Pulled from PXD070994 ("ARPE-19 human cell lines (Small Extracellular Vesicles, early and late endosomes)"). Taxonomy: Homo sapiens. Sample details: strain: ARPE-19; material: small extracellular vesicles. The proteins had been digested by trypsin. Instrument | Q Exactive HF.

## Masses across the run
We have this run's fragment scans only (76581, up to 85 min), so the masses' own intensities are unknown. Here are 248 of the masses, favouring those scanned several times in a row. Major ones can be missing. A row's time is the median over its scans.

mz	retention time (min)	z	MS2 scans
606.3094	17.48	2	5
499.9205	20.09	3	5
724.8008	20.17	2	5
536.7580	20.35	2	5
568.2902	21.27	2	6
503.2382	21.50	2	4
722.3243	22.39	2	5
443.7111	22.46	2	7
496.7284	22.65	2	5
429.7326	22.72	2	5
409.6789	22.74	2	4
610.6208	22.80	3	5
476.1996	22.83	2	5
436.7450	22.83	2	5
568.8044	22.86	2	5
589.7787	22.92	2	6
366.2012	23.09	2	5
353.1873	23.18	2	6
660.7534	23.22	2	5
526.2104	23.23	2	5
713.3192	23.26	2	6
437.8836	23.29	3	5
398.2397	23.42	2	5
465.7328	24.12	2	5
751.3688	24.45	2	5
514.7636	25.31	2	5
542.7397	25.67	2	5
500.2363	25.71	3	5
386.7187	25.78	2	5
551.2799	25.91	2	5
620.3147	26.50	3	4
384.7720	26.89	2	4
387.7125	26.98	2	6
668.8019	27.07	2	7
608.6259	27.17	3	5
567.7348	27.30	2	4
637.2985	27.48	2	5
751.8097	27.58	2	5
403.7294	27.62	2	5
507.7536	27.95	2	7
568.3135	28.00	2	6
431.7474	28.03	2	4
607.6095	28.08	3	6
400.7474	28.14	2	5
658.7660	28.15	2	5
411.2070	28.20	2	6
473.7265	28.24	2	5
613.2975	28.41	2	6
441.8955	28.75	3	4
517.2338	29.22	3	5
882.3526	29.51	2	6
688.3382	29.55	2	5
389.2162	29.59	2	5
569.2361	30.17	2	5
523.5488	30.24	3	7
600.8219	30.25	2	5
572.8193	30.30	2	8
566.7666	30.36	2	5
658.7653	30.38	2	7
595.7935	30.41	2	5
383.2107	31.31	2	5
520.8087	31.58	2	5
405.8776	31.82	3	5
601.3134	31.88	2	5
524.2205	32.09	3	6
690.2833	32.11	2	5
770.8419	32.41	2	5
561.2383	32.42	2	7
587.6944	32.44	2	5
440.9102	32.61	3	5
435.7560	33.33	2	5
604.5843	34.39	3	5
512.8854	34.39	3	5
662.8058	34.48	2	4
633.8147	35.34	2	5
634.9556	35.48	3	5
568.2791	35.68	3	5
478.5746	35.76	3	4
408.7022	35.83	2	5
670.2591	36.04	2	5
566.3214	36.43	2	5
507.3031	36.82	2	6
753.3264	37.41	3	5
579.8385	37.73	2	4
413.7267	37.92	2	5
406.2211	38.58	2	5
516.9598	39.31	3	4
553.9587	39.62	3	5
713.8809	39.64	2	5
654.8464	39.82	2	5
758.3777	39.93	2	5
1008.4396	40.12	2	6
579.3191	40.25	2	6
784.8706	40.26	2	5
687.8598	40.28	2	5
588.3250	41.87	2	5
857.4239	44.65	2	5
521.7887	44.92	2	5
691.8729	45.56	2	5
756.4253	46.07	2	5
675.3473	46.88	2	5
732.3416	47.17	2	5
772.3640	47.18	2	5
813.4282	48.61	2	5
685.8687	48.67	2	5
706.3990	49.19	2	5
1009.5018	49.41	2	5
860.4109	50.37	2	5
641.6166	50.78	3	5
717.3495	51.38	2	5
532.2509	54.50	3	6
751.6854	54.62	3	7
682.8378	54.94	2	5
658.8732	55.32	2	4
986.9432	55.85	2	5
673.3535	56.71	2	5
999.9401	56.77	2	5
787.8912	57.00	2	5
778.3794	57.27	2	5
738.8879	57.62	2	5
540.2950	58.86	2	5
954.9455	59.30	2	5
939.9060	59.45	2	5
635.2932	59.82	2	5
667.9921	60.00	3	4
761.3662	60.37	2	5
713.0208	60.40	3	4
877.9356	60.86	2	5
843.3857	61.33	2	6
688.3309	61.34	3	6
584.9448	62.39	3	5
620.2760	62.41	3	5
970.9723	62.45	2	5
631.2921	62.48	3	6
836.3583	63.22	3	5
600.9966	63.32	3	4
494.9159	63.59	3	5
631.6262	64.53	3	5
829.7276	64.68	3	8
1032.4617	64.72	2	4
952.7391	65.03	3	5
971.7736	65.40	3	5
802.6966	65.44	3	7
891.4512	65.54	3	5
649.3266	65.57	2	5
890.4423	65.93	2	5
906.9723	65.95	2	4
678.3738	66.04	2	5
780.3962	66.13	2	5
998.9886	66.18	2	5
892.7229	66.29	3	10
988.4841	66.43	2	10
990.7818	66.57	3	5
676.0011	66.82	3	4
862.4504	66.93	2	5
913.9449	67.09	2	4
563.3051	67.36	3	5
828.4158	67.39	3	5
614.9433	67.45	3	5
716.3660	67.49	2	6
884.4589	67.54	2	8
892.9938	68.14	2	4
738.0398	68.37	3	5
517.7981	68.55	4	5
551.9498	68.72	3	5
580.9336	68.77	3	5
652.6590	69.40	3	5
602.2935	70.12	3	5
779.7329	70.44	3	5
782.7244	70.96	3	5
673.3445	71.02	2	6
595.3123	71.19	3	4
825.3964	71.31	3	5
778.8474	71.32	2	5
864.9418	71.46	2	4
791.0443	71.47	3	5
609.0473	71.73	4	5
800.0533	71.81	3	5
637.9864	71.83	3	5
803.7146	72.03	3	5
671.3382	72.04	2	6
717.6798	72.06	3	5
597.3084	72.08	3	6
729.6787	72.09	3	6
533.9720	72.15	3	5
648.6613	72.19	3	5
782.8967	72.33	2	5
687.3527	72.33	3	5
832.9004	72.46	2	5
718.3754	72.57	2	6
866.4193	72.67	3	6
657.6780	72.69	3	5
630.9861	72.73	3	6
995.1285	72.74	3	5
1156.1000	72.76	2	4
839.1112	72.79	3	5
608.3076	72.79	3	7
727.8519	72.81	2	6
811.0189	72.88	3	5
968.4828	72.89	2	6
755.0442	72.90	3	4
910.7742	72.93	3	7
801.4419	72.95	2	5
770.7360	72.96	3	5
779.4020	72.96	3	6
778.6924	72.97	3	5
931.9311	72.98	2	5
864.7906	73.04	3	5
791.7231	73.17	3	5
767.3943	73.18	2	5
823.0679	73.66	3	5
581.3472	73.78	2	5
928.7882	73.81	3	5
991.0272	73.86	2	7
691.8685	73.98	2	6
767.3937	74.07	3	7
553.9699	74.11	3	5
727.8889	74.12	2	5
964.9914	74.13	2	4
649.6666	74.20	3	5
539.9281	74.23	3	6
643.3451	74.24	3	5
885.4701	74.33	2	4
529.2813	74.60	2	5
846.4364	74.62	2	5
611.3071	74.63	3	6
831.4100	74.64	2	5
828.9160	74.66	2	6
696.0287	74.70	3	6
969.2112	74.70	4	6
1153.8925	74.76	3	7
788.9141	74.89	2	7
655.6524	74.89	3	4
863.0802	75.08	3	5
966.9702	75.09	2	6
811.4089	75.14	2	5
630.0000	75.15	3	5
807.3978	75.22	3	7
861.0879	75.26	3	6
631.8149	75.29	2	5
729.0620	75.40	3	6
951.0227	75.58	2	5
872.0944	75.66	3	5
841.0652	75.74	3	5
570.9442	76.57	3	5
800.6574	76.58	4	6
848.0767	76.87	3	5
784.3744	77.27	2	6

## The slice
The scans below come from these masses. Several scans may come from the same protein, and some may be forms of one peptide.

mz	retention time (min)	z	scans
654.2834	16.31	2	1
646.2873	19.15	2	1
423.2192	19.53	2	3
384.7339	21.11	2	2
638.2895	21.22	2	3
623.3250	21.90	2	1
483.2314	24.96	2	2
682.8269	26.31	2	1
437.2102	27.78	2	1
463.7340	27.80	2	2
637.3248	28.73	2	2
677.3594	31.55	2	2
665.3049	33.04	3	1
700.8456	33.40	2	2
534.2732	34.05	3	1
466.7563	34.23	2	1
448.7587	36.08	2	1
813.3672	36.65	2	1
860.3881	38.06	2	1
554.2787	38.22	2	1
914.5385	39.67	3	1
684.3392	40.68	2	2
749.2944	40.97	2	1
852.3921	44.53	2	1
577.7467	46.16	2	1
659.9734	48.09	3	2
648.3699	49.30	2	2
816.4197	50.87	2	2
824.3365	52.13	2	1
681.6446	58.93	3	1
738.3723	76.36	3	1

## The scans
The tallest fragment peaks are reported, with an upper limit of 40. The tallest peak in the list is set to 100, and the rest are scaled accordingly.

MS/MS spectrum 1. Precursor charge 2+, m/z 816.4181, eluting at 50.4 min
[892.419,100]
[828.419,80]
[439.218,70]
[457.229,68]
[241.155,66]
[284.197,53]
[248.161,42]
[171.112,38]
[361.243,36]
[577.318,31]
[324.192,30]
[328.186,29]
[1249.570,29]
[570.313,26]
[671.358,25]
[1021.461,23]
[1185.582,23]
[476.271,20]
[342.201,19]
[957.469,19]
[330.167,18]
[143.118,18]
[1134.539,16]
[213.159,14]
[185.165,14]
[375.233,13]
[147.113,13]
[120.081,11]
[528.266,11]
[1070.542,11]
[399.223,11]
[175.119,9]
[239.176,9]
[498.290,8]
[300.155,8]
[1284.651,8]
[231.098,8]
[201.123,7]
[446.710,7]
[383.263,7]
Likeliest peptide: AVLVDLEPGTM[Oxidation]DSIR - near certain
Protein: Tubulin beta-1 chain (TUBB1, Q9H4B7)
Ions assigned: 143.118 (a2+) | 171.112 (b2+) | 175.119 (y1+) | 284.197 (b3+) | 328.186 (int(LVD)) | 375.233 (y3+) | 383.263 (b4+) | 446.710 (y8++) | 457.229 (int(VDLE)) | 498.290 (b5+) | 828.419 (y8-CH4SO+) | 892.419 (y8+) | 1021.461 (y9+) | 1070.542 (y10-CH4SO+) | 1134.539 (y10+) | 1249.570 (y11+)

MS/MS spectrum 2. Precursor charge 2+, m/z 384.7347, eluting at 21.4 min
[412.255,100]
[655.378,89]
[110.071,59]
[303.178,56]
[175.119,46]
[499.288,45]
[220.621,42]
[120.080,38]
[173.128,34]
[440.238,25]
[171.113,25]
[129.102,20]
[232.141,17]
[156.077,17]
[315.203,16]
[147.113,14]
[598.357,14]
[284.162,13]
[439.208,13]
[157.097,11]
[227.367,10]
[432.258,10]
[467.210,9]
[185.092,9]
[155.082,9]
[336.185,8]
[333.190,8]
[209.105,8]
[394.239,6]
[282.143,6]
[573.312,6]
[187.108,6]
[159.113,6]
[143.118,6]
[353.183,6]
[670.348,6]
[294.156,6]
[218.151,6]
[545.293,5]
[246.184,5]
Likeliest peptide: IGVSPPAK - near certain
Protein: Serine protease 23 (PRSS23, O95084)
Ions assigned: 129.102 (y1-H2O+) | 143.118 (a2+) | 147.113 (y1+) | 171.113 (b2+) | 218.151 (y2+) | 282.143 (int(SPP)) | 284.162 (int(VSP)) | 315.203 (y3+) | 353.183 (int(SPPA)) | 412.255 (y4+) | 499.288 (y5+) | 598.357 (y6+) | 655.378 (y7+)

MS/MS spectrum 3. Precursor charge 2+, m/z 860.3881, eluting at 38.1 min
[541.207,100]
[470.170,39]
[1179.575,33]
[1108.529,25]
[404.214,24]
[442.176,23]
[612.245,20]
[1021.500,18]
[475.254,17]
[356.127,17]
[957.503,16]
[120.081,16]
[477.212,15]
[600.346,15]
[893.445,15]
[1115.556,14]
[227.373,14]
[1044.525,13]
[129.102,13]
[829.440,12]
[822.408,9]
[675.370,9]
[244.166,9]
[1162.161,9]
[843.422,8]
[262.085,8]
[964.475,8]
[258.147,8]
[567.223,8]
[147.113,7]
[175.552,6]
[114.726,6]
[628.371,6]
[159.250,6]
Likeliest peptide: [Gln->pyro-Glu]-QPM[Oxidation]NAASGAAM[Oxidation]SLAGAEK - near certain
Protein: Amino acid transporter heavy chain SLC3A2 (SLC3A2, P08195)
Ions assigned: 129.102 (y1-H2O+) | 147.113 (y1+) | 258.147 (y2-H2O+) | 262.085 (int(M[Oxidation]N)) | 356.127 (b3+) | 404.214 (y4+) | 442.176 (a4+) | 470.170 (b4+) | 475.254 (y5+) | 477.212 (b5-CH4SO+) | 541.207 (b5+) | 612.245 (b6+) | 675.370 (y7+) | 822.408 (y8+) | 829.440 (y9-CH4SO+) | 893.445 (y9+) | 957.503 (y11-CH4SO+) | 964.475 (y10+) | 1021.500 (y11+) | 1108.529 (y12+) | 1179.575 (y13+)

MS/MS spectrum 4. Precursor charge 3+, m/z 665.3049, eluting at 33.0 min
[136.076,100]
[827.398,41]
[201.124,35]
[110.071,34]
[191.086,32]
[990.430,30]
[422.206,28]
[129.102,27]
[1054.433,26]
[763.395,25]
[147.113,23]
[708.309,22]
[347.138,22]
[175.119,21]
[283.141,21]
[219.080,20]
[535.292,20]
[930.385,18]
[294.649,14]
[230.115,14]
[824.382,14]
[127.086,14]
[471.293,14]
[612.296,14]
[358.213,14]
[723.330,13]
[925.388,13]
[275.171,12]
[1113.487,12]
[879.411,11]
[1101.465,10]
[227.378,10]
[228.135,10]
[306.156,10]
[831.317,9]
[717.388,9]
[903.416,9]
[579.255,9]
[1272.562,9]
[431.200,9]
Likeliest peptide: M[Oxidation]AQPAHASDEIYEIM[Oxidation]QK - near certain
Protein: Platelet-derived growth factor receptor beta (PDGFRB, P09619)
Ions assigned: 110.071 (Imm-H) | 129.102 (y1-H2O+) | 136.076 (Imm-Y) | 147.113 (y1+) | 191.086 (a2+) | 219.080 (b2+) | 275.171 (y2+) | 283.141 (b3-CH4SO+) | 306.156 (int(PAH)) | 347.138 (b3+) | 422.206 (y3+) | 471.293 (y4-CH4SO+) | 535.292 (y4+) | 579.255 (int(PAHASD)) | 723.330 (b7+) | 763.395 (y6-CH4SO+) | 824.382 (y14++) | 827.398 (y6+) | 879.411 (y15-H2O++) | 925.388 (b9+) | 990.430 (b10-CH4SO+) | 1054.433 (b10+)

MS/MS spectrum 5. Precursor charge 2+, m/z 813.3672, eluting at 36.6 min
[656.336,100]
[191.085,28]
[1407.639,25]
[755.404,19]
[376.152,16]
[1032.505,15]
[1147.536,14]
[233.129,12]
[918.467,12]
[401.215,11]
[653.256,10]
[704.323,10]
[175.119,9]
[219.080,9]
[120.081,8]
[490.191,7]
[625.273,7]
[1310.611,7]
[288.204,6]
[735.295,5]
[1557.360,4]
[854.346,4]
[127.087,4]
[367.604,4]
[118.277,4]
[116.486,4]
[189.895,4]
Likeliest peptide: M[Oxidation]APYDNYVPSAPER - near certain
Protein: Platelet-derived growth factor receptor beta (PDGFRB, P09619)
Ions assigned: 175.119 (y1+) | 191.085 (a2+) | 219.080 (b2+) | 376.152 (int(PYD)) | 401.215 (y3+) | 490.191 (int(PYDN)) | 653.256 (int(PYDNY)) | 656.336 (y6+) | 704.323 (y12++) | 755.404 (y7+) | 918.467 (y8+) | 1032.505 (y9+) | 1147.536 (y10+) | 1310.611 (y11+) | 1407.639 (y12+)

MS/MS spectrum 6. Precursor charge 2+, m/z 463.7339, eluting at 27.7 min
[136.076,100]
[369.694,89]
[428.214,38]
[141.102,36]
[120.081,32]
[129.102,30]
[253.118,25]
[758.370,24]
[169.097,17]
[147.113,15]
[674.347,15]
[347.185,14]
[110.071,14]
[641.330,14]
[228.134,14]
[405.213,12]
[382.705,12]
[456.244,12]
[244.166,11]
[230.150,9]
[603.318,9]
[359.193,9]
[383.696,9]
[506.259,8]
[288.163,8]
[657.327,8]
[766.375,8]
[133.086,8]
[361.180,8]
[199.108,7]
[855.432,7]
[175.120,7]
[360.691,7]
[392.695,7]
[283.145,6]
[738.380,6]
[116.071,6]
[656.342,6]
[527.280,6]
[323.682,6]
Likeliest peptide: APTKEFYA - near certain
Protein: Syndecan-2 (SDC2, P34741)
Ions assigned: 120.081 (Imm-F) | 136.076 (Imm-Y) | 141.102 (a2+) | 169.097 (b2+) | 199.108 (int(PT)) | 230.150 (int(TK)) | 253.118 (y2+) | 359.193 (int(TKE)) | 405.213 (int(KEF)) | 428.214 (y7++) | 456.244 (int(PTKE)) | 506.259 (int(TKEF)) | 527.280 (b5+) | 656.342 (b6-H2O+) | 657.327 (y5+) | 674.347 (b6+) | 758.370 (y6+) | 766.375 (int(PTKEFY)) | 855.432 (y7+)

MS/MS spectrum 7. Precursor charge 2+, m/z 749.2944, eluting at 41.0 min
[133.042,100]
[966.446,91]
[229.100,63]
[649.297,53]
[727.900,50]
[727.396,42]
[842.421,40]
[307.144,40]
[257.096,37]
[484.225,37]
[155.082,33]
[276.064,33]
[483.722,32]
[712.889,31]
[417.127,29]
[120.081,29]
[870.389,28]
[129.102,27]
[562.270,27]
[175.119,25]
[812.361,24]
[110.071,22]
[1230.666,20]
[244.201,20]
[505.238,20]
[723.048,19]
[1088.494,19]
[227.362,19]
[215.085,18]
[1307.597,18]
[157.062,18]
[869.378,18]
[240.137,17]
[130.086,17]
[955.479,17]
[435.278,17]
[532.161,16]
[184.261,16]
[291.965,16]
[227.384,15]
Likeliest peptide: C[Pyro-carbamidomethyl]IC[Carbamidomethyl]DPGYSGPTC[Carbamidomethyl]K - likely
Protein: Reelin (RELN, P78509), if the peptide is right
Ions assigned: 129.102 (y1-H2O+) | 130.086 (y1-NH3+) | 133.042 (Imm-C(cam)) | 229.100 (a2+) | 257.096 (b2+) | 307.144 (y2+) | 417.127 (b3+) | 483.722 (y9++) | 484.225 (y9++ 13C) | 505.238 (y4+) | 532.161 (b4+) | 562.270 (y5+) | 649.297 (y6+) | 812.361 (y7+) | 869.378 (y8+) | 966.446 (y9+)

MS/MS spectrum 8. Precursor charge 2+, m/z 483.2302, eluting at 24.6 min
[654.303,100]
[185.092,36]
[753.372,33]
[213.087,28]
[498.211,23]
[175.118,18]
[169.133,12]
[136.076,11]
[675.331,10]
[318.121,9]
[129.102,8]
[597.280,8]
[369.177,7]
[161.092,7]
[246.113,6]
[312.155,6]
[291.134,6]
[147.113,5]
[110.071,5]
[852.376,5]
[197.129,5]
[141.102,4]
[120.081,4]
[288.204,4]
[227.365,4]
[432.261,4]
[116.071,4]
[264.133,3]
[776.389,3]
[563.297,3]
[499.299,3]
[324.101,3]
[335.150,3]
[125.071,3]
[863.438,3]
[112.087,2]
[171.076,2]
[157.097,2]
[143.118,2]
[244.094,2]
Likeliest peptide: DPVGVYC[Carbamidomethyl]R - near certain
Protein: Kinesin-like protein KIF23 (KIF23, Q02241)
Ions assigned: 112.087 (Imm-R-NH3) | 129.102 (int(VG-CO)) | 136.076 (Imm-Y) | 157.097 (int(VG)) | 169.133 (int(PV-CO)) | 175.118 (y1+) | 185.092 (a2+) | 197.129 (int(PV)) | 213.087 (b2+) | 312.155 (b3+) | 318.121 (y2-NH3+) | 324.101 (int(YC[Carbamidomethyl])) | 335.150 (y2+) | 369.177 (b4+) | 498.211 (y3+) | 597.280 (y4+) | 654.303 (y5+) | 753.372 (y6+)

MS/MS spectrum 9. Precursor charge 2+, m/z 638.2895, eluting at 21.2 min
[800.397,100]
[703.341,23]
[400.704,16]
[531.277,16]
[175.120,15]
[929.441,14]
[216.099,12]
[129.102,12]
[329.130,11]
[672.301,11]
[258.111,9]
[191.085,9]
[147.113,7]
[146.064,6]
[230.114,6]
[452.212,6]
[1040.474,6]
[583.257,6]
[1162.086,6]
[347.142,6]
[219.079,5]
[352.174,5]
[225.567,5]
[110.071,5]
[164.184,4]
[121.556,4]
Likeliest peptide: MSQEPPQEMAK - near certain
Protein: Platelet-derived growth factor receptor beta (PDGFRB, P09619)
Ions assigned: 129.102 (y1-H2O+) | 147.113 (y1+) | 191.085 (a2+) | 216.099 (int(SQ)) | 219.079 (b2+) | 230.114 (int(QE-CO)) | 258.111 (int(QE)) | 329.130 (b3-H2O+) | 347.142 (b3+) | 352.174 (y6++) | 400.704 (y7++) | 452.212 (int(QEPP)) | 583.257 (int(PPQEM)) | 703.341 (y6+) | 800.397 (y7+) | 929.441 (y8+) | 1040.474 (y9-NH3+)

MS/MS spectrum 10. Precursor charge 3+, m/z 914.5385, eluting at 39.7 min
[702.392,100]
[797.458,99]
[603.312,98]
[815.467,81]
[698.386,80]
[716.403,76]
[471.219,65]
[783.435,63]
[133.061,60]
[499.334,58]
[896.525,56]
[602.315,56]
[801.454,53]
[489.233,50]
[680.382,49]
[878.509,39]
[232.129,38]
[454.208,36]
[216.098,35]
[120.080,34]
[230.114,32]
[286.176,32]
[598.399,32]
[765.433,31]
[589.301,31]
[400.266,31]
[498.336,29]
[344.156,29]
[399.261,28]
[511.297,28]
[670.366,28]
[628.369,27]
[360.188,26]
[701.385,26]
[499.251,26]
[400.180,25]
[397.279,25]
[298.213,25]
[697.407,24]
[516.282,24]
Likeliest peptide: unknown

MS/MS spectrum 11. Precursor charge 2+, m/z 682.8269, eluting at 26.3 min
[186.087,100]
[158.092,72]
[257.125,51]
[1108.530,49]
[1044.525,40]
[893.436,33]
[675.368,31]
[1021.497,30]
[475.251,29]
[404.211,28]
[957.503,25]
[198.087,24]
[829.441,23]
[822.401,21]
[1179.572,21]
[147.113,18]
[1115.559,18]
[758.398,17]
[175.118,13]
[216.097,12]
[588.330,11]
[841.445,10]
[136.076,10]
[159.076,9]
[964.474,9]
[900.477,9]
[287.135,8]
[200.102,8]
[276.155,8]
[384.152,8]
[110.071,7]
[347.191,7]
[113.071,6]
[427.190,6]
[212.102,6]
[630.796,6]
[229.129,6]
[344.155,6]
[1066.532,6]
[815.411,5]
Against scan 3, the neutral mass is about 355.12 Da lighter. The peaks in common include scan 3's y5+, y7+, y8+, y9+, y10+, y11+, y12+ and y13+. Moved by the same mass: that scan's b5+ to 186.087 (b2+ here), b6+ to 257.125 (b3+ here).
Likeliest peptide: NAASGAAM[Oxidation]SLAGAEK - near certain
Protein: Amino acid transporter heavy chain SLC3A2 (SLC3A2, P08195)
Ions assigned: 147.113 (y1+) | 158.092 (a2+) | 159.076 (int(AS)) | 186.087 (b2+) | 198.087 (int(ASG-H2O)) | 200.102 (int(GAA)) | 216.097 (int(ASG)) | 229.129 (a3+) | 257.125 (b3+) | 276.155 (y2+) | 287.135 (int(AASG)) | 344.155 (b4+) | 347.191 (y3+) | 384.152 (b5-NH3+) | 404.211 (y4+) | 475.251 (y5+) | 588.330 (y6+) | 675.368 (y7+) | 758.398 (y8-CH4SO+) | 822.401 (y8+) | 829.441 (y9-CH4SO+) | 893.436 (y9+) | 900.477 (y10-CH4SO+) | 957.503 (y11-CH4SO+) | 964.474 (y10+) | 1021.497 (y11+) | 1044.525 (y12-CH4SO+) | 1108.530 (y12+) | 1179.572 (y13+)

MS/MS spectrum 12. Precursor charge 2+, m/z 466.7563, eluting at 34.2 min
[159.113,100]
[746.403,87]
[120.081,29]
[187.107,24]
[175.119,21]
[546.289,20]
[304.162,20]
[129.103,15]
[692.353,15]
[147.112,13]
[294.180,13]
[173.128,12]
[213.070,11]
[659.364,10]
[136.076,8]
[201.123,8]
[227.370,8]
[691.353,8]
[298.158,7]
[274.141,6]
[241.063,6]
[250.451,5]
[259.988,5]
Likeliest peptide: SVSLLEER - near certain
Protein: Carbohydrate sulfotransferase 3 (CHST3, Q7LGC8)
Ions assigned: 159.113 (a2+) | 173.128 (int(SL-CO)) | 175.119 (y1+) | 187.107 (b2+) | 201.123 (int(SL)) | 274.141 (b3+) | 304.162 (y2+) | 546.289 (y4+) | 746.403 (y6+)

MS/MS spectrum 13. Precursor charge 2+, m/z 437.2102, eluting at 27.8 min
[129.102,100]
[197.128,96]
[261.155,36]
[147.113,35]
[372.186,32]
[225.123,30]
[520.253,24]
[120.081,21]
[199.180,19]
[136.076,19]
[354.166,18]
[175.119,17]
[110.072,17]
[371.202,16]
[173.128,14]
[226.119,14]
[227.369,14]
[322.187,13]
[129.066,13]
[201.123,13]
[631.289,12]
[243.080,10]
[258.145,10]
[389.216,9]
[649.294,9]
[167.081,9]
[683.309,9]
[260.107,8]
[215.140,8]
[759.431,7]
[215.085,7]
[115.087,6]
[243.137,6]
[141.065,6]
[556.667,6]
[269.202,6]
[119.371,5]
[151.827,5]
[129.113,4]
Likeliest peptide: [Gln->pyro-Glu]-QLEMQNK - near certain
Protein: Kinesin-like protein KIF23 (KIF23, Q02241)
Ions assigned: 129.102 (y1-H2O+) | 147.113 (y1+) | 197.128 (a2+) | 225.123 (b2+) | 260.107 (int(MQ)) | 261.155 (y2+) | 354.166 (b3+) | 371.202 (y3-H2O+) | 372.186 (y3-NH3+) | 389.216 (y3+) | 520.253 (y4+) | 631.289 (y5-H2O+) | 649.294 (y5+)

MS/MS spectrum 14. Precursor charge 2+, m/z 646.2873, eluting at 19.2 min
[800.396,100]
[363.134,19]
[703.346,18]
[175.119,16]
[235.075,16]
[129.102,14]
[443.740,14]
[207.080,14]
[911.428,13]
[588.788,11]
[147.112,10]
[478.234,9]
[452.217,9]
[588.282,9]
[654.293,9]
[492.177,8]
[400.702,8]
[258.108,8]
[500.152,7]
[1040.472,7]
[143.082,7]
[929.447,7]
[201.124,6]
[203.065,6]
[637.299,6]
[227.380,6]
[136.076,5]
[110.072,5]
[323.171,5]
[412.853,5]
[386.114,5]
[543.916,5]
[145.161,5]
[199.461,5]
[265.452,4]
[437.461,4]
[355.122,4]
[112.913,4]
Against scan 9, this peptide measures about 16.00 Da heavier. Shared peaks include scan 9's y1+, y6+, y7+, y7++ and y8+. Moved by the same mass: scan 9's b2+ to 235.075, b3+ to 363.134.
Likeliest peptide: M[Oxidation]SQEPPQEMAK - near certain
Protein: Platelet-derived growth factor receptor beta (PDGFRB, P09619)
Ions assigned: 129.102 (y1-H2O+) | 147.112 (y1+) | 201.124 (y2-NH3+) | 207.080 (a2+) | 235.075 (b2+) | 258.108 (int(QE)) | 323.171 (int(PPQ)) | 363.134 (b3+) | 400.702 (y7++) | 452.217 (int(QEPP)) | 478.234 (y4+) | 492.177 (b4+) | 588.282 (y5-H2O+) | 654.293 (int(PPQEMA)) | 703.346 (y6+) | 800.396 (y7+) | 911.428 (y8-H2O+) | 929.447 (y8+) | 1040.472 (y9-NH3+)

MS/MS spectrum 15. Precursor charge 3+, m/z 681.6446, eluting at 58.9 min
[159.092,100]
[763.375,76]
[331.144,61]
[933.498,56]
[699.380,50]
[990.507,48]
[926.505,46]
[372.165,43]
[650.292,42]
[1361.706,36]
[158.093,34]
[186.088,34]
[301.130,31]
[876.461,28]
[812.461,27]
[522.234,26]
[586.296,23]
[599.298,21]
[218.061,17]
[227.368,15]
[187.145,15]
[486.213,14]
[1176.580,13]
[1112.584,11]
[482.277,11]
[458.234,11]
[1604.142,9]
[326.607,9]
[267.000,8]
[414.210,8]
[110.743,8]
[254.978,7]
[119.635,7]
Likeliest peptide: EQVEQVC[Carbamidomethyl]AVQQAESHGDK via the M+1 peak - long shot
Protein: DNA repair protein REV1 (REV1, Q9UBZ9), if the peptide is right
Ions assigned: 372.165 (y7++) | 486.213 (b4+)

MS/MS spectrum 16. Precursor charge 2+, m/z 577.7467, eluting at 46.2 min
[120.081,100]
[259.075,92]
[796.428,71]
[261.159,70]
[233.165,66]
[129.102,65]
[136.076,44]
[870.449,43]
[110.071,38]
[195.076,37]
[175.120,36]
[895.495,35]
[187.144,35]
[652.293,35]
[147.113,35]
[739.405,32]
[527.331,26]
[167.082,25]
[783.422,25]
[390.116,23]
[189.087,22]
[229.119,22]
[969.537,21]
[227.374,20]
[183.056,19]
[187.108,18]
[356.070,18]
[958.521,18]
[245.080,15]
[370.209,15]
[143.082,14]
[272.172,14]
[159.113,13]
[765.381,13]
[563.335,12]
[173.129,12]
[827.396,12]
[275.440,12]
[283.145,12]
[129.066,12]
Likeliest peptide: [Gln->pyro-Glu]-QM[Oxidation]MIDEFNK - very likely or [Gln->pyro-Glu]-QMM[Oxidation]IDEFNK - long shot
The fragments leave the site open.
Protein: Kinesin-like protein KIF23 (KIF23, Q02241)
Ions assigned, taking the likeliest candidate: 120.081 (Imm-F) | 129.102 (y1-H2O+) | 147.113 (y1+) | 195.076 (b2-CH4SO+) | 259.075 (b2+) | 261.159 (y2+) | 390.116 (b3+) | 652.293 (y5+) | 765.381 (y6+)

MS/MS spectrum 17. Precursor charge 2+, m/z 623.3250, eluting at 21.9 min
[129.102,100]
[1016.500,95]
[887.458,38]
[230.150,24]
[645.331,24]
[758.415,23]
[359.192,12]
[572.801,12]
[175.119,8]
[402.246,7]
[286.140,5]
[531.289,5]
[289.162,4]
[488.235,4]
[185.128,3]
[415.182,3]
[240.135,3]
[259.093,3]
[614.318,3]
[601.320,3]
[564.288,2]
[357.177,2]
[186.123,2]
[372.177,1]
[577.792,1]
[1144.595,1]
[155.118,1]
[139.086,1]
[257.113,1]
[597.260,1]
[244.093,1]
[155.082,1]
Likeliest peptide: TKEEINELNR - near certain
Protein: Keratin, type II cuticular Hb3 (KRT83, P78385) (or a close relative), a common contaminant
Ions assigned: 175.119 (y1+) | 230.150 (b2+) | 244.093 (int(NE)) | 259.093 (int(EE)) | 289.162 (y2+) | 357.177 (int(EIN)) | 359.192 (b3+) | 372.177 (int(EEI)) | 402.246 (y3+) | 488.235 (b4+) | 531.289 (y4+) | 564.288 (y9-NH3++) | 572.801 (y9++) | 601.320 (b5+) | 614.318 (precursor-H2O++) | 645.331 (y5+) | 758.415 (y6+) | 887.458 (y7+) | 1016.500 (y8+) | 1144.595 (y9+)

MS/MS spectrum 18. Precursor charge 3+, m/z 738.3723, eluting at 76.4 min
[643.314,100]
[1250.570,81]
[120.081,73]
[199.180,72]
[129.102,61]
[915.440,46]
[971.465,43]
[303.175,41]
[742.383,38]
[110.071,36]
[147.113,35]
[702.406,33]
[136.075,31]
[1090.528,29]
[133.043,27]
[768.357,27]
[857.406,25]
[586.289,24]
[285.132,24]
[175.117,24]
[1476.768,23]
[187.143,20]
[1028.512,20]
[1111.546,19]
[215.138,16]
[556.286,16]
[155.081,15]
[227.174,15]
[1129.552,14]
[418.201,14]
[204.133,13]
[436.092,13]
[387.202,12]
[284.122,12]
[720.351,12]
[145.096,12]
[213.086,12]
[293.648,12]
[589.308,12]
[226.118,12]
Likeliest peptide: FHISPEGFLTINDVGPADAGR - near certain
Protein: Peroxidasin homolog (PXDN, Q92626)
Ions assigned: 110.071 (Imm-H) | 120.081 (Imm-F) | 155.081 (int(GP)) | 175.117 (y1+) | 187.143 (int(LT-CO)) | 215.138 (int(LT)) | 226.118 (int(GPA)) | 284.122 (int(PEG)) | 285.132 (b2+) | 293.648 (y6++) | 303.175 (y3+) | 418.201 (y4+) | 556.286 (b10-H2O++) | 586.289 (y6+) | 643.314 (y7+) | 742.383 (y8+) | 768.357 (b7+) | 857.406 (y9+) | 915.440 (b8+) | 1028.512 (b9+) | 1111.546 (b10-H2O+) | 1129.552 (b10+)

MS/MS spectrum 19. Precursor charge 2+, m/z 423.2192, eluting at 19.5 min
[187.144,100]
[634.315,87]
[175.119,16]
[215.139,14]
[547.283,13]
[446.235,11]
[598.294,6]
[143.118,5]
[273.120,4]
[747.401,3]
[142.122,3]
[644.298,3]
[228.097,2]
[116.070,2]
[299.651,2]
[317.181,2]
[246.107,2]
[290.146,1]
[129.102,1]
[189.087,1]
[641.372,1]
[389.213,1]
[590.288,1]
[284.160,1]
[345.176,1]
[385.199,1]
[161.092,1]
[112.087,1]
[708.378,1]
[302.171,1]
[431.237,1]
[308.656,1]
Likeliest peptide: M[Oxidation]GPLQQR - toss-up
Protein: Protein GPR107 (GPR107, Q5VW38), if the peptide is right
Ions assigned: 112.087 (Imm-R-NH3) | 175.119 (y1+) | 431.237 (y3+) | 641.372 (y5+)

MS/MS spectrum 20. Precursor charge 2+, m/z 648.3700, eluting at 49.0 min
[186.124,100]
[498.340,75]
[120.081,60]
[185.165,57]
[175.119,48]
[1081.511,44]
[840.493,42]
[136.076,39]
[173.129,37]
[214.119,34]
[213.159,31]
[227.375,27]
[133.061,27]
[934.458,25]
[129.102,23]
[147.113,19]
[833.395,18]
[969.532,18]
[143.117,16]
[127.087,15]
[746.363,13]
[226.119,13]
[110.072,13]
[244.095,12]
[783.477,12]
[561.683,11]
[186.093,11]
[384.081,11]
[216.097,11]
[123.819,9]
Likeliest peptide: IVNEGGIDPLLR - very likely
Protein: Peroxidasin homolog (PXDN, Q92626)
Ions assigned: 175.119 (y1+) | 185.165 (a2+) | 213.159 (b2+) | 498.340 (y4+) | 783.477 (y7+) | 840.493 (y8+) | 969.532 (y9+)

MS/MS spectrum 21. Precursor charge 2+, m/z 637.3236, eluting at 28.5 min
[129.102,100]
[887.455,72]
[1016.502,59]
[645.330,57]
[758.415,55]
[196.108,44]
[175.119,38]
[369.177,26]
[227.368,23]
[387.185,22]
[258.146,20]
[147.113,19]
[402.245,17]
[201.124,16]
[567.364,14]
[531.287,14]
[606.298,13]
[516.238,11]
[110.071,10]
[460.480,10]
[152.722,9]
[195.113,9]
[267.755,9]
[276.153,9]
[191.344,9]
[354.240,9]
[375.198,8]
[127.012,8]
Compared with scan 17, this peptide measures about 28.00 Da heavier. The peaks in common include that scan's y1+, y3+, y4+, y5+, y6+, y7+ and y8+. Moved by the same mass: scan 17's b2+ to 258.146, b3+ to 387.185.
Likeliest peptide: [Formyl]-TKEEINELNR - likely or T[Formyl]KEEINELNR - long shot
The fragments leave the site open.
Protein: Keratin, type II cuticular Hb3 (KRT83, P78385) (or a close relative), a common contaminant
Ions assigned, taking the likeliest candidate: 175.119 (y1+) | 258.146 (b2+) | 369.177 (b3-H2O+) | 387.185 (b3+) | 402.245 (y3+) | 531.287 (y4+) | 645.330 (y5+) | 758.415 (y6+) | 887.455 (y7+) | 1016.502 (y8+)

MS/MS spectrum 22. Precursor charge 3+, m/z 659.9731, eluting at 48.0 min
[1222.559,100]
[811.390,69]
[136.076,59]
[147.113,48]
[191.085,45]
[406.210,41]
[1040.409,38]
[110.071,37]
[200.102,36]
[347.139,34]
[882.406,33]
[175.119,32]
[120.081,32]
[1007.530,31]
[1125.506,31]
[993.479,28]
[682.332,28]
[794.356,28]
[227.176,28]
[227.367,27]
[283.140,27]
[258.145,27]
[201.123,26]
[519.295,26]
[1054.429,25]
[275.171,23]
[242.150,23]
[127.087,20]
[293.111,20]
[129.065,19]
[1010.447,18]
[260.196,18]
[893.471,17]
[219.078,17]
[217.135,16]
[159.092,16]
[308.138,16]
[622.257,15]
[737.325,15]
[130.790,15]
Compared with scan 4, the neutral mass is about 16.00 Da lighter. Shared peaks include scan 4's b2+, b3+, b10+, y1+ and y2+. Shifted by that mass: that scan's y3+ to 406.210, y4+ to 519.295, y6+ to 811.390.
Likeliest peptide: M[Oxidation]AQPAHASDEIYEIMQK - near certain
Protein: Platelet-derived growth factor receptor beta (PDGFRB, P09619)
Ions assigned: 110.071 (Imm-H) | 136.076 (Imm-Y) | 147.113 (y1+) | 191.085 (a2+) | 219.078 (b2+) | 258.145 (y2-NH3+) | 275.171 (y2+) | 283.140 (b3-CH4SO+) | 347.139 (b3+) | 406.210 (y3+) | 519.295 (y4+) | 811.390 (y6+) | 1054.429 (b10+)

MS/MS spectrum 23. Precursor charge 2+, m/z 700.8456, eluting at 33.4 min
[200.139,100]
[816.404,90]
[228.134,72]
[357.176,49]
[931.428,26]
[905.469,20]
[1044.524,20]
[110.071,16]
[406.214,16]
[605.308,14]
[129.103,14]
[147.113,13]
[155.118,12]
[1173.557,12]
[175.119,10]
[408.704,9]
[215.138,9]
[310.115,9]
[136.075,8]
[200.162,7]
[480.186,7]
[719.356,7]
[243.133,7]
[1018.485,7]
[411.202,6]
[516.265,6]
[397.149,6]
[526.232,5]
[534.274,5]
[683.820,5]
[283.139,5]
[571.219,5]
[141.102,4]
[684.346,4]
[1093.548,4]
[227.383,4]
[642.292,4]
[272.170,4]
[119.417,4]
Likeliest peptide: NLEIDPNAQC[Carbamidomethyl]VK - near certain
Protein: Keratin, type II cuticular Hb3 (KRT83, P78385) (or a close relative), a common contaminant
Ions assigned: 129.103 (y1-H2O+) | 147.113 (y1+) | 200.139 (a2+) | 215.138 (int(LE-CO)) | 228.134 (b2+) | 243.133 (int(LE)) | 283.139 (int(PNA)) | 357.176 (b3+) | 406.214 (y3+) | 408.704 (y7++) | 411.202 (int(PNAQ)) | 534.274 (y4+) | 605.308 (y5+) | 719.356 (y6+) | 816.404 (y7+) | 931.428 (y8+) | 1044.524 (y9+) | 1173.557 (y10+)

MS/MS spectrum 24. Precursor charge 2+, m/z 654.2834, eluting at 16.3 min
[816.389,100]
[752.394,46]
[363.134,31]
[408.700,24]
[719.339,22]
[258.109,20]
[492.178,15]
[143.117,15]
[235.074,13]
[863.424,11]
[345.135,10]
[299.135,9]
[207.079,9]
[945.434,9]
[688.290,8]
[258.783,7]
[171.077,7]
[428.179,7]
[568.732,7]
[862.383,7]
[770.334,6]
Against scan 14, this peptide measures about 15.99 Da heavier. Recurring here: that scan's b2+, b3+ and b4+. Shifted by that mass, divided by the ion's charge: that scan's y6+ to 719.339, y7+ to 816.389, y7++ to 408.700, y8+ to 945.434.
Likeliest peptide: M[Oxidation]SQEPPQEM[Oxidation]AK - very likely
Protein: Platelet-derived growth factor receptor beta (PDGFRB, P09619)
Ions assigned: 171.077 (b2-CH4SO+) | 207.079 (a2+) | 235.074 (b2+) | 258.109 (int(QE)) | 299.135 (b3-CH4SO+) | 363.134 (b3+) | 408.700 (y7++) | 428.179 (b4-CH4SO+) | 492.178 (b4+) | 719.339 (y6+) | 752.394 (y7-CH4SO+) | 816.389 (y7+) | 945.434 (y8+)

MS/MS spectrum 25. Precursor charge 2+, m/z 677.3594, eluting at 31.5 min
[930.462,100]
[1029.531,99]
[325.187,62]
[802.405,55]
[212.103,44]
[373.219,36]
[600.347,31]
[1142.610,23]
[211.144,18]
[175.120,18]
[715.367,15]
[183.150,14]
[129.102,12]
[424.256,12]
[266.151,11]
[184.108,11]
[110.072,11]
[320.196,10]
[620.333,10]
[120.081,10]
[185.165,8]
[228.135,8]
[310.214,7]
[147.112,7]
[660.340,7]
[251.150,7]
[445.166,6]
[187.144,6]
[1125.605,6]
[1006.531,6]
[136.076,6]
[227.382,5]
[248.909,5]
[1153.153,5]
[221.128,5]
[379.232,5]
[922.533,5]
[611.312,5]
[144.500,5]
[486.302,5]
Likeliest peptide: NPLVQSDNIPTR - near certain
Protein: Phospholipid phosphatase 4 (PLPP4, Q5VZY2)
Ions assigned: 175.120 (y1+) | 183.150 (int(PL-CO)) | 184.108 (a2+) | 211.144 (int(PL)) | 212.103 (b2+) | 228.135 (int(VQ)) | 310.214 (int(PLV)) | 325.187 (b3+) | 373.219 (y3+) | 424.256 (b4+) | 445.166 (int(QSDN)) | 486.302 (y4+) | 600.347 (y5+) | 620.333 (y11++) | 715.367 (y6+) | 802.405 (y7+) | 930.462 (y8+) | 1029.531 (y9+) | 1142.610 (y10+)

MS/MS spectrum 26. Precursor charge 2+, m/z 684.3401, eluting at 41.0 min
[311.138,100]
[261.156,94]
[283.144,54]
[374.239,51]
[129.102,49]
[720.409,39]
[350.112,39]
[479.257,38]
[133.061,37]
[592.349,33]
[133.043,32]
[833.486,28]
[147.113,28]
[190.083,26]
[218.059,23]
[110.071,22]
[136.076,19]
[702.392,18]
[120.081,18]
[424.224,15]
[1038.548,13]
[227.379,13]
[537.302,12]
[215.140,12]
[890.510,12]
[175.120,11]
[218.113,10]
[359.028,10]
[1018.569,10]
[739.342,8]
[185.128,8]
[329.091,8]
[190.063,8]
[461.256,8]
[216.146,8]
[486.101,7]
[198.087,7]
Likeliest peptide: EIVHIQIGQC[Carbamidomethyl]GN - near certain
Protein: Tubulin beta-1 chain (TUBB1, Q9H4B7)
Ions assigned: 110.071 (Imm-H) | 133.043 (Imm-C(cam)) | 133.061 (y1+) | 190.083 (y2+) | 215.140 (a2+) | 350.112 (y3+) | 461.256 (b4-H2O+) | 479.257 (b4+) | 592.349 (b5+) | 702.392 (b6-H2O+) | 720.409 (b6+) | 833.486 (b7+) | 890.510 (b8+) | 1018.569 (b9+)

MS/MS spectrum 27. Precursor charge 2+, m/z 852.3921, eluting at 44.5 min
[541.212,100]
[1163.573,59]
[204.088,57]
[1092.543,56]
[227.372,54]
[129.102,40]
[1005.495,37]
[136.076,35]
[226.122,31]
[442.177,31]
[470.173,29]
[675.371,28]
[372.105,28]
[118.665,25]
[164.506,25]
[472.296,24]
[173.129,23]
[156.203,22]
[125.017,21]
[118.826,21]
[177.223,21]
Compared with scan 3, the neutral mass is about 15.99 Da lighter. Recurring here: that scan's b4+, b5+ and y7+. Shifted by that mass: that scan's y12+ to 1092.543, y13+ to 1163.573.
Likeliest peptide: [Gln->pyro-Glu]-QPM[Oxidation]NAASGAAMSLAGAEK - very likely
Protein: Amino acid transporter heavy chain SLC3A2 (SLC3A2, P08195)
Ions assigned: 129.102 (y1-H2O+) | 442.177 (a4+) | 470.173 (b4+) | 541.212 (b5+) | 675.371 (y7+) | 1092.543 (y12+) | 1163.573 (y13+)

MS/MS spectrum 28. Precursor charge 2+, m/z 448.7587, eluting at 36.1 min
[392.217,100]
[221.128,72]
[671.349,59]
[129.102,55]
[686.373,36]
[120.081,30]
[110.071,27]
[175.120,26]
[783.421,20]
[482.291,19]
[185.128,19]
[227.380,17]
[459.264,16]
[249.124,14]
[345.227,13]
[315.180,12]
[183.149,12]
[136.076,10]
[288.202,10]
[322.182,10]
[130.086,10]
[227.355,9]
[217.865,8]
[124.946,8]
Likeliest peptide: LPGFHGLR - near certain
Protein: Platelet-derived growth factor receptor beta (PDGFRB, P09619)
Ions assigned: 110.071 (Imm-H) | 120.081 (Imm-F) | 175.120 (y1+) | 183.149 (a2+) | 288.202 (y2+) | 315.180 (y5++) | 345.227 (y3+) | 392.217 (y7++) | 482.291 (y4+) | 686.373 (y6+) | 783.421 (y7+)

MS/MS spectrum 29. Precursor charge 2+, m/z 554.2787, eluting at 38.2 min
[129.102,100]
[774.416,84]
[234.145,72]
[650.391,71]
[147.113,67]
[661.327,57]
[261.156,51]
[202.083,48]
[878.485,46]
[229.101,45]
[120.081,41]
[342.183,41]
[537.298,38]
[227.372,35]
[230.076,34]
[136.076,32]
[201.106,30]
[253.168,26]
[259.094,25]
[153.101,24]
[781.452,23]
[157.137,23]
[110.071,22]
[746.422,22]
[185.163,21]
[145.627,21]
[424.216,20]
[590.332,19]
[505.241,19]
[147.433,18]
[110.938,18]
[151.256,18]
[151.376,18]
Likeliest peptide: NDPMLLYNK - near certain
Protein: Neprilysin (MME, P08473)
Ions assigned: 129.102 (y1-H2O+) | 136.076 (Imm-Y) | 147.113 (y1+) | 202.083 (a2+) | 230.076 (b2+) | 261.156 (y2+) | 342.183 (int(PML)) | 424.216 (y3+) | 537.298 (y4+) | 650.391 (y5+) | 878.485 (y7+)

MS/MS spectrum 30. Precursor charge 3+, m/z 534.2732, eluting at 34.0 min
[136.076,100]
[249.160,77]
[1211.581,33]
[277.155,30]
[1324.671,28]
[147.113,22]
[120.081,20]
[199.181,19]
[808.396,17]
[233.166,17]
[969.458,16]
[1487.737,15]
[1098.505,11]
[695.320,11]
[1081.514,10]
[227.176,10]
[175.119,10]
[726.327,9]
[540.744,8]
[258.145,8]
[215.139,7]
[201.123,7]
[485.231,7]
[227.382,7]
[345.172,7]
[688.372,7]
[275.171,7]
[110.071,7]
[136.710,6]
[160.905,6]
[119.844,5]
Likeliest peptide: not identified

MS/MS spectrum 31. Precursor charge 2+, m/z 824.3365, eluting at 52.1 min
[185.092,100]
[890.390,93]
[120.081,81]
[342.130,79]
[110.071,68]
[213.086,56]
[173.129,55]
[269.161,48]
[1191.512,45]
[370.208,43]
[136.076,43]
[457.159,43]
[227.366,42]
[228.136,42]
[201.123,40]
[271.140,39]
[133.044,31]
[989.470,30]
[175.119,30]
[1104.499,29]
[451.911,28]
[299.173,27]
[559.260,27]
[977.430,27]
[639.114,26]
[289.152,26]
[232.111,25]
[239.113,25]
Likeliest peptide: DPEDSDVFEEDTHL - near certain
Protein: Podocalyxin-like protein 2 (PODXL2, Q9NZ53)
Ions assigned: 110.071 (Imm-H) | 120.081 (Imm-F) | 185.092 (a2+) | 213.086 (b2+) | 239.113 (int(TH)) | 269.161 (y2+) | 342.130 (b3+) | 370.208 (y3+) | 457.159 (b4+) | 890.390 (y7+) | 989.470 (y8+) | 1104.499 (y9+) | 1191.512 (y10+)

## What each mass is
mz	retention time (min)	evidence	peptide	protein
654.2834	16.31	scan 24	M[Oxidation]SQEPPQEM[Oxidation]AK	PDGFRB
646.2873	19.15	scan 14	M[Oxidation]SQEPPQEMAK	PDGFRB
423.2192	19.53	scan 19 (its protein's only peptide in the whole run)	M[Oxidation]GPLQQR (only a guess)	GPR107, if the peptide is right (rests on one peptide)
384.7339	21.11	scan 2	IGVSPPAK	PRSS23
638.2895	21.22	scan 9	MSQEPPQEMAK	PDGFRB
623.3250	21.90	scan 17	TKEEINELNR	KRT83 (or a close relative), a contaminant
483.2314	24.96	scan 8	DPVGVYC[Carbamidomethyl]R	KIF23
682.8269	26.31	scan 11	NAASGAAM[Oxidation]SLAGAEK	SLC3A2
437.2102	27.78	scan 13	[Gln->pyro-Glu]-QLEMQNK	KIF23
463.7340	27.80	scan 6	APTKEFYA	SDC2
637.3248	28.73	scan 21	[Formyl]-TKEEINELNR (site uncertain)	KRT83 (or a close relative), a contaminant
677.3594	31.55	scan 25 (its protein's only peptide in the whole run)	NPLVQSDNIPTR	PLPP4 (rests on one peptide)
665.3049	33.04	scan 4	M[Oxidation]AQPAHASDEIYEIM[Oxidation]QK	PDGFRB
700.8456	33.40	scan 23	NLEIDPNAQC[Carbamidomethyl]VK	KRT83 (or a close relative), a contaminant
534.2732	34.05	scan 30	not assigned	-
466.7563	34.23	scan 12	SVSLLEER	CHST3
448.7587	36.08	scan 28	LPGFHGLR	PDGFRB
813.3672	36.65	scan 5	M[Oxidation]APYDNYVPSAPER	PDGFRB
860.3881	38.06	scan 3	[Gln->pyro-Glu]-QPM[Oxidation]NAASGAAM[Oxidation]SLAGAEK	SLC3A2
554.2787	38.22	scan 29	NDPMLLYNK	MME
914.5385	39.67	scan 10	not assigned	-
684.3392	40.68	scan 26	EIVHIQIGQC[Carbamidomethyl]GN	TUBB1
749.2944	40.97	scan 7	C[Pyro-carbamidomethyl]IC[Carbamidomethyl]DPGYSGPTC[Carbamidomethyl]K (uncertain)	RELN, if the peptide is right
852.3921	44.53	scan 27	[Gln->pyro-Glu]-QPM[Oxidation]NAASGAAMSLAGAEK	SLC3A2
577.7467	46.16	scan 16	[Gln->pyro-Glu]-QM[Oxidation]MIDEFNK (site uncertain)	KIF23
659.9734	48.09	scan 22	M[Oxidation]AQPAHASDEIYEIMQK	PDGFRB
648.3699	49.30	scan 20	IVNEGGIDPLLR	PXDN
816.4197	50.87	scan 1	AVLVDLEPGTM[Oxidation]DSIR	TUBB1
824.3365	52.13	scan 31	DPEDSDVFEEDTHL	PODXL2
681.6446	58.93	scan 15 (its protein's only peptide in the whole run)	EQVEQVC[Carbamidomethyl]AVQQAESHGDK via the M+1 peak (only a guess)	REV1, if the peptide is right (rests on one peptide)
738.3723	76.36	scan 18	FHISPEGFLTINDVGPADAGR	PXDN

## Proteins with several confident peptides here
- Scans 1 and 26: 2 peptides of Tubulin beta-1 chain (TUBB1, Q9H4B7). These scans cover residues 3-14 and 63-77 of its 451 residues.
- Scans 3, 11 and 27: 2 peptides of Amino acid transporter heavy chain SLC3A2 (SLC3A2, P08195). These scans cover residues 123-140 of its 630 residues.
- Scans 4, 5, 9, 14, 22, 24 and 28: 4 peptides of Platelet-derived growth factor receptor beta (PDGFRB, P09619). These scans cover residues 65-75, 772-785, 923-939 and 992-999 of its 1106 residues.
- Scans 8, 13 and 16: 3 peptides of Kinesin-like protein KIF23 (KIF23, Q02241). These scans cover residues 24-31, 509-517 and 637-643 of its 960 residues.
- Scans 17, 21 and 23: 2 peptides of Keratin, type II cuticular Hb3 (KRT83, P78385), a common contaminant. These scans cover residues 97-108 and 323-332 of its 493 residues. Each could also come from a close relative.
- Scans 18 and 20: 2 peptides of Peroxidasin homolog (PXDN, Q92626). These scans cover residues 571-591 and 1108-1119 of its 1479 residues.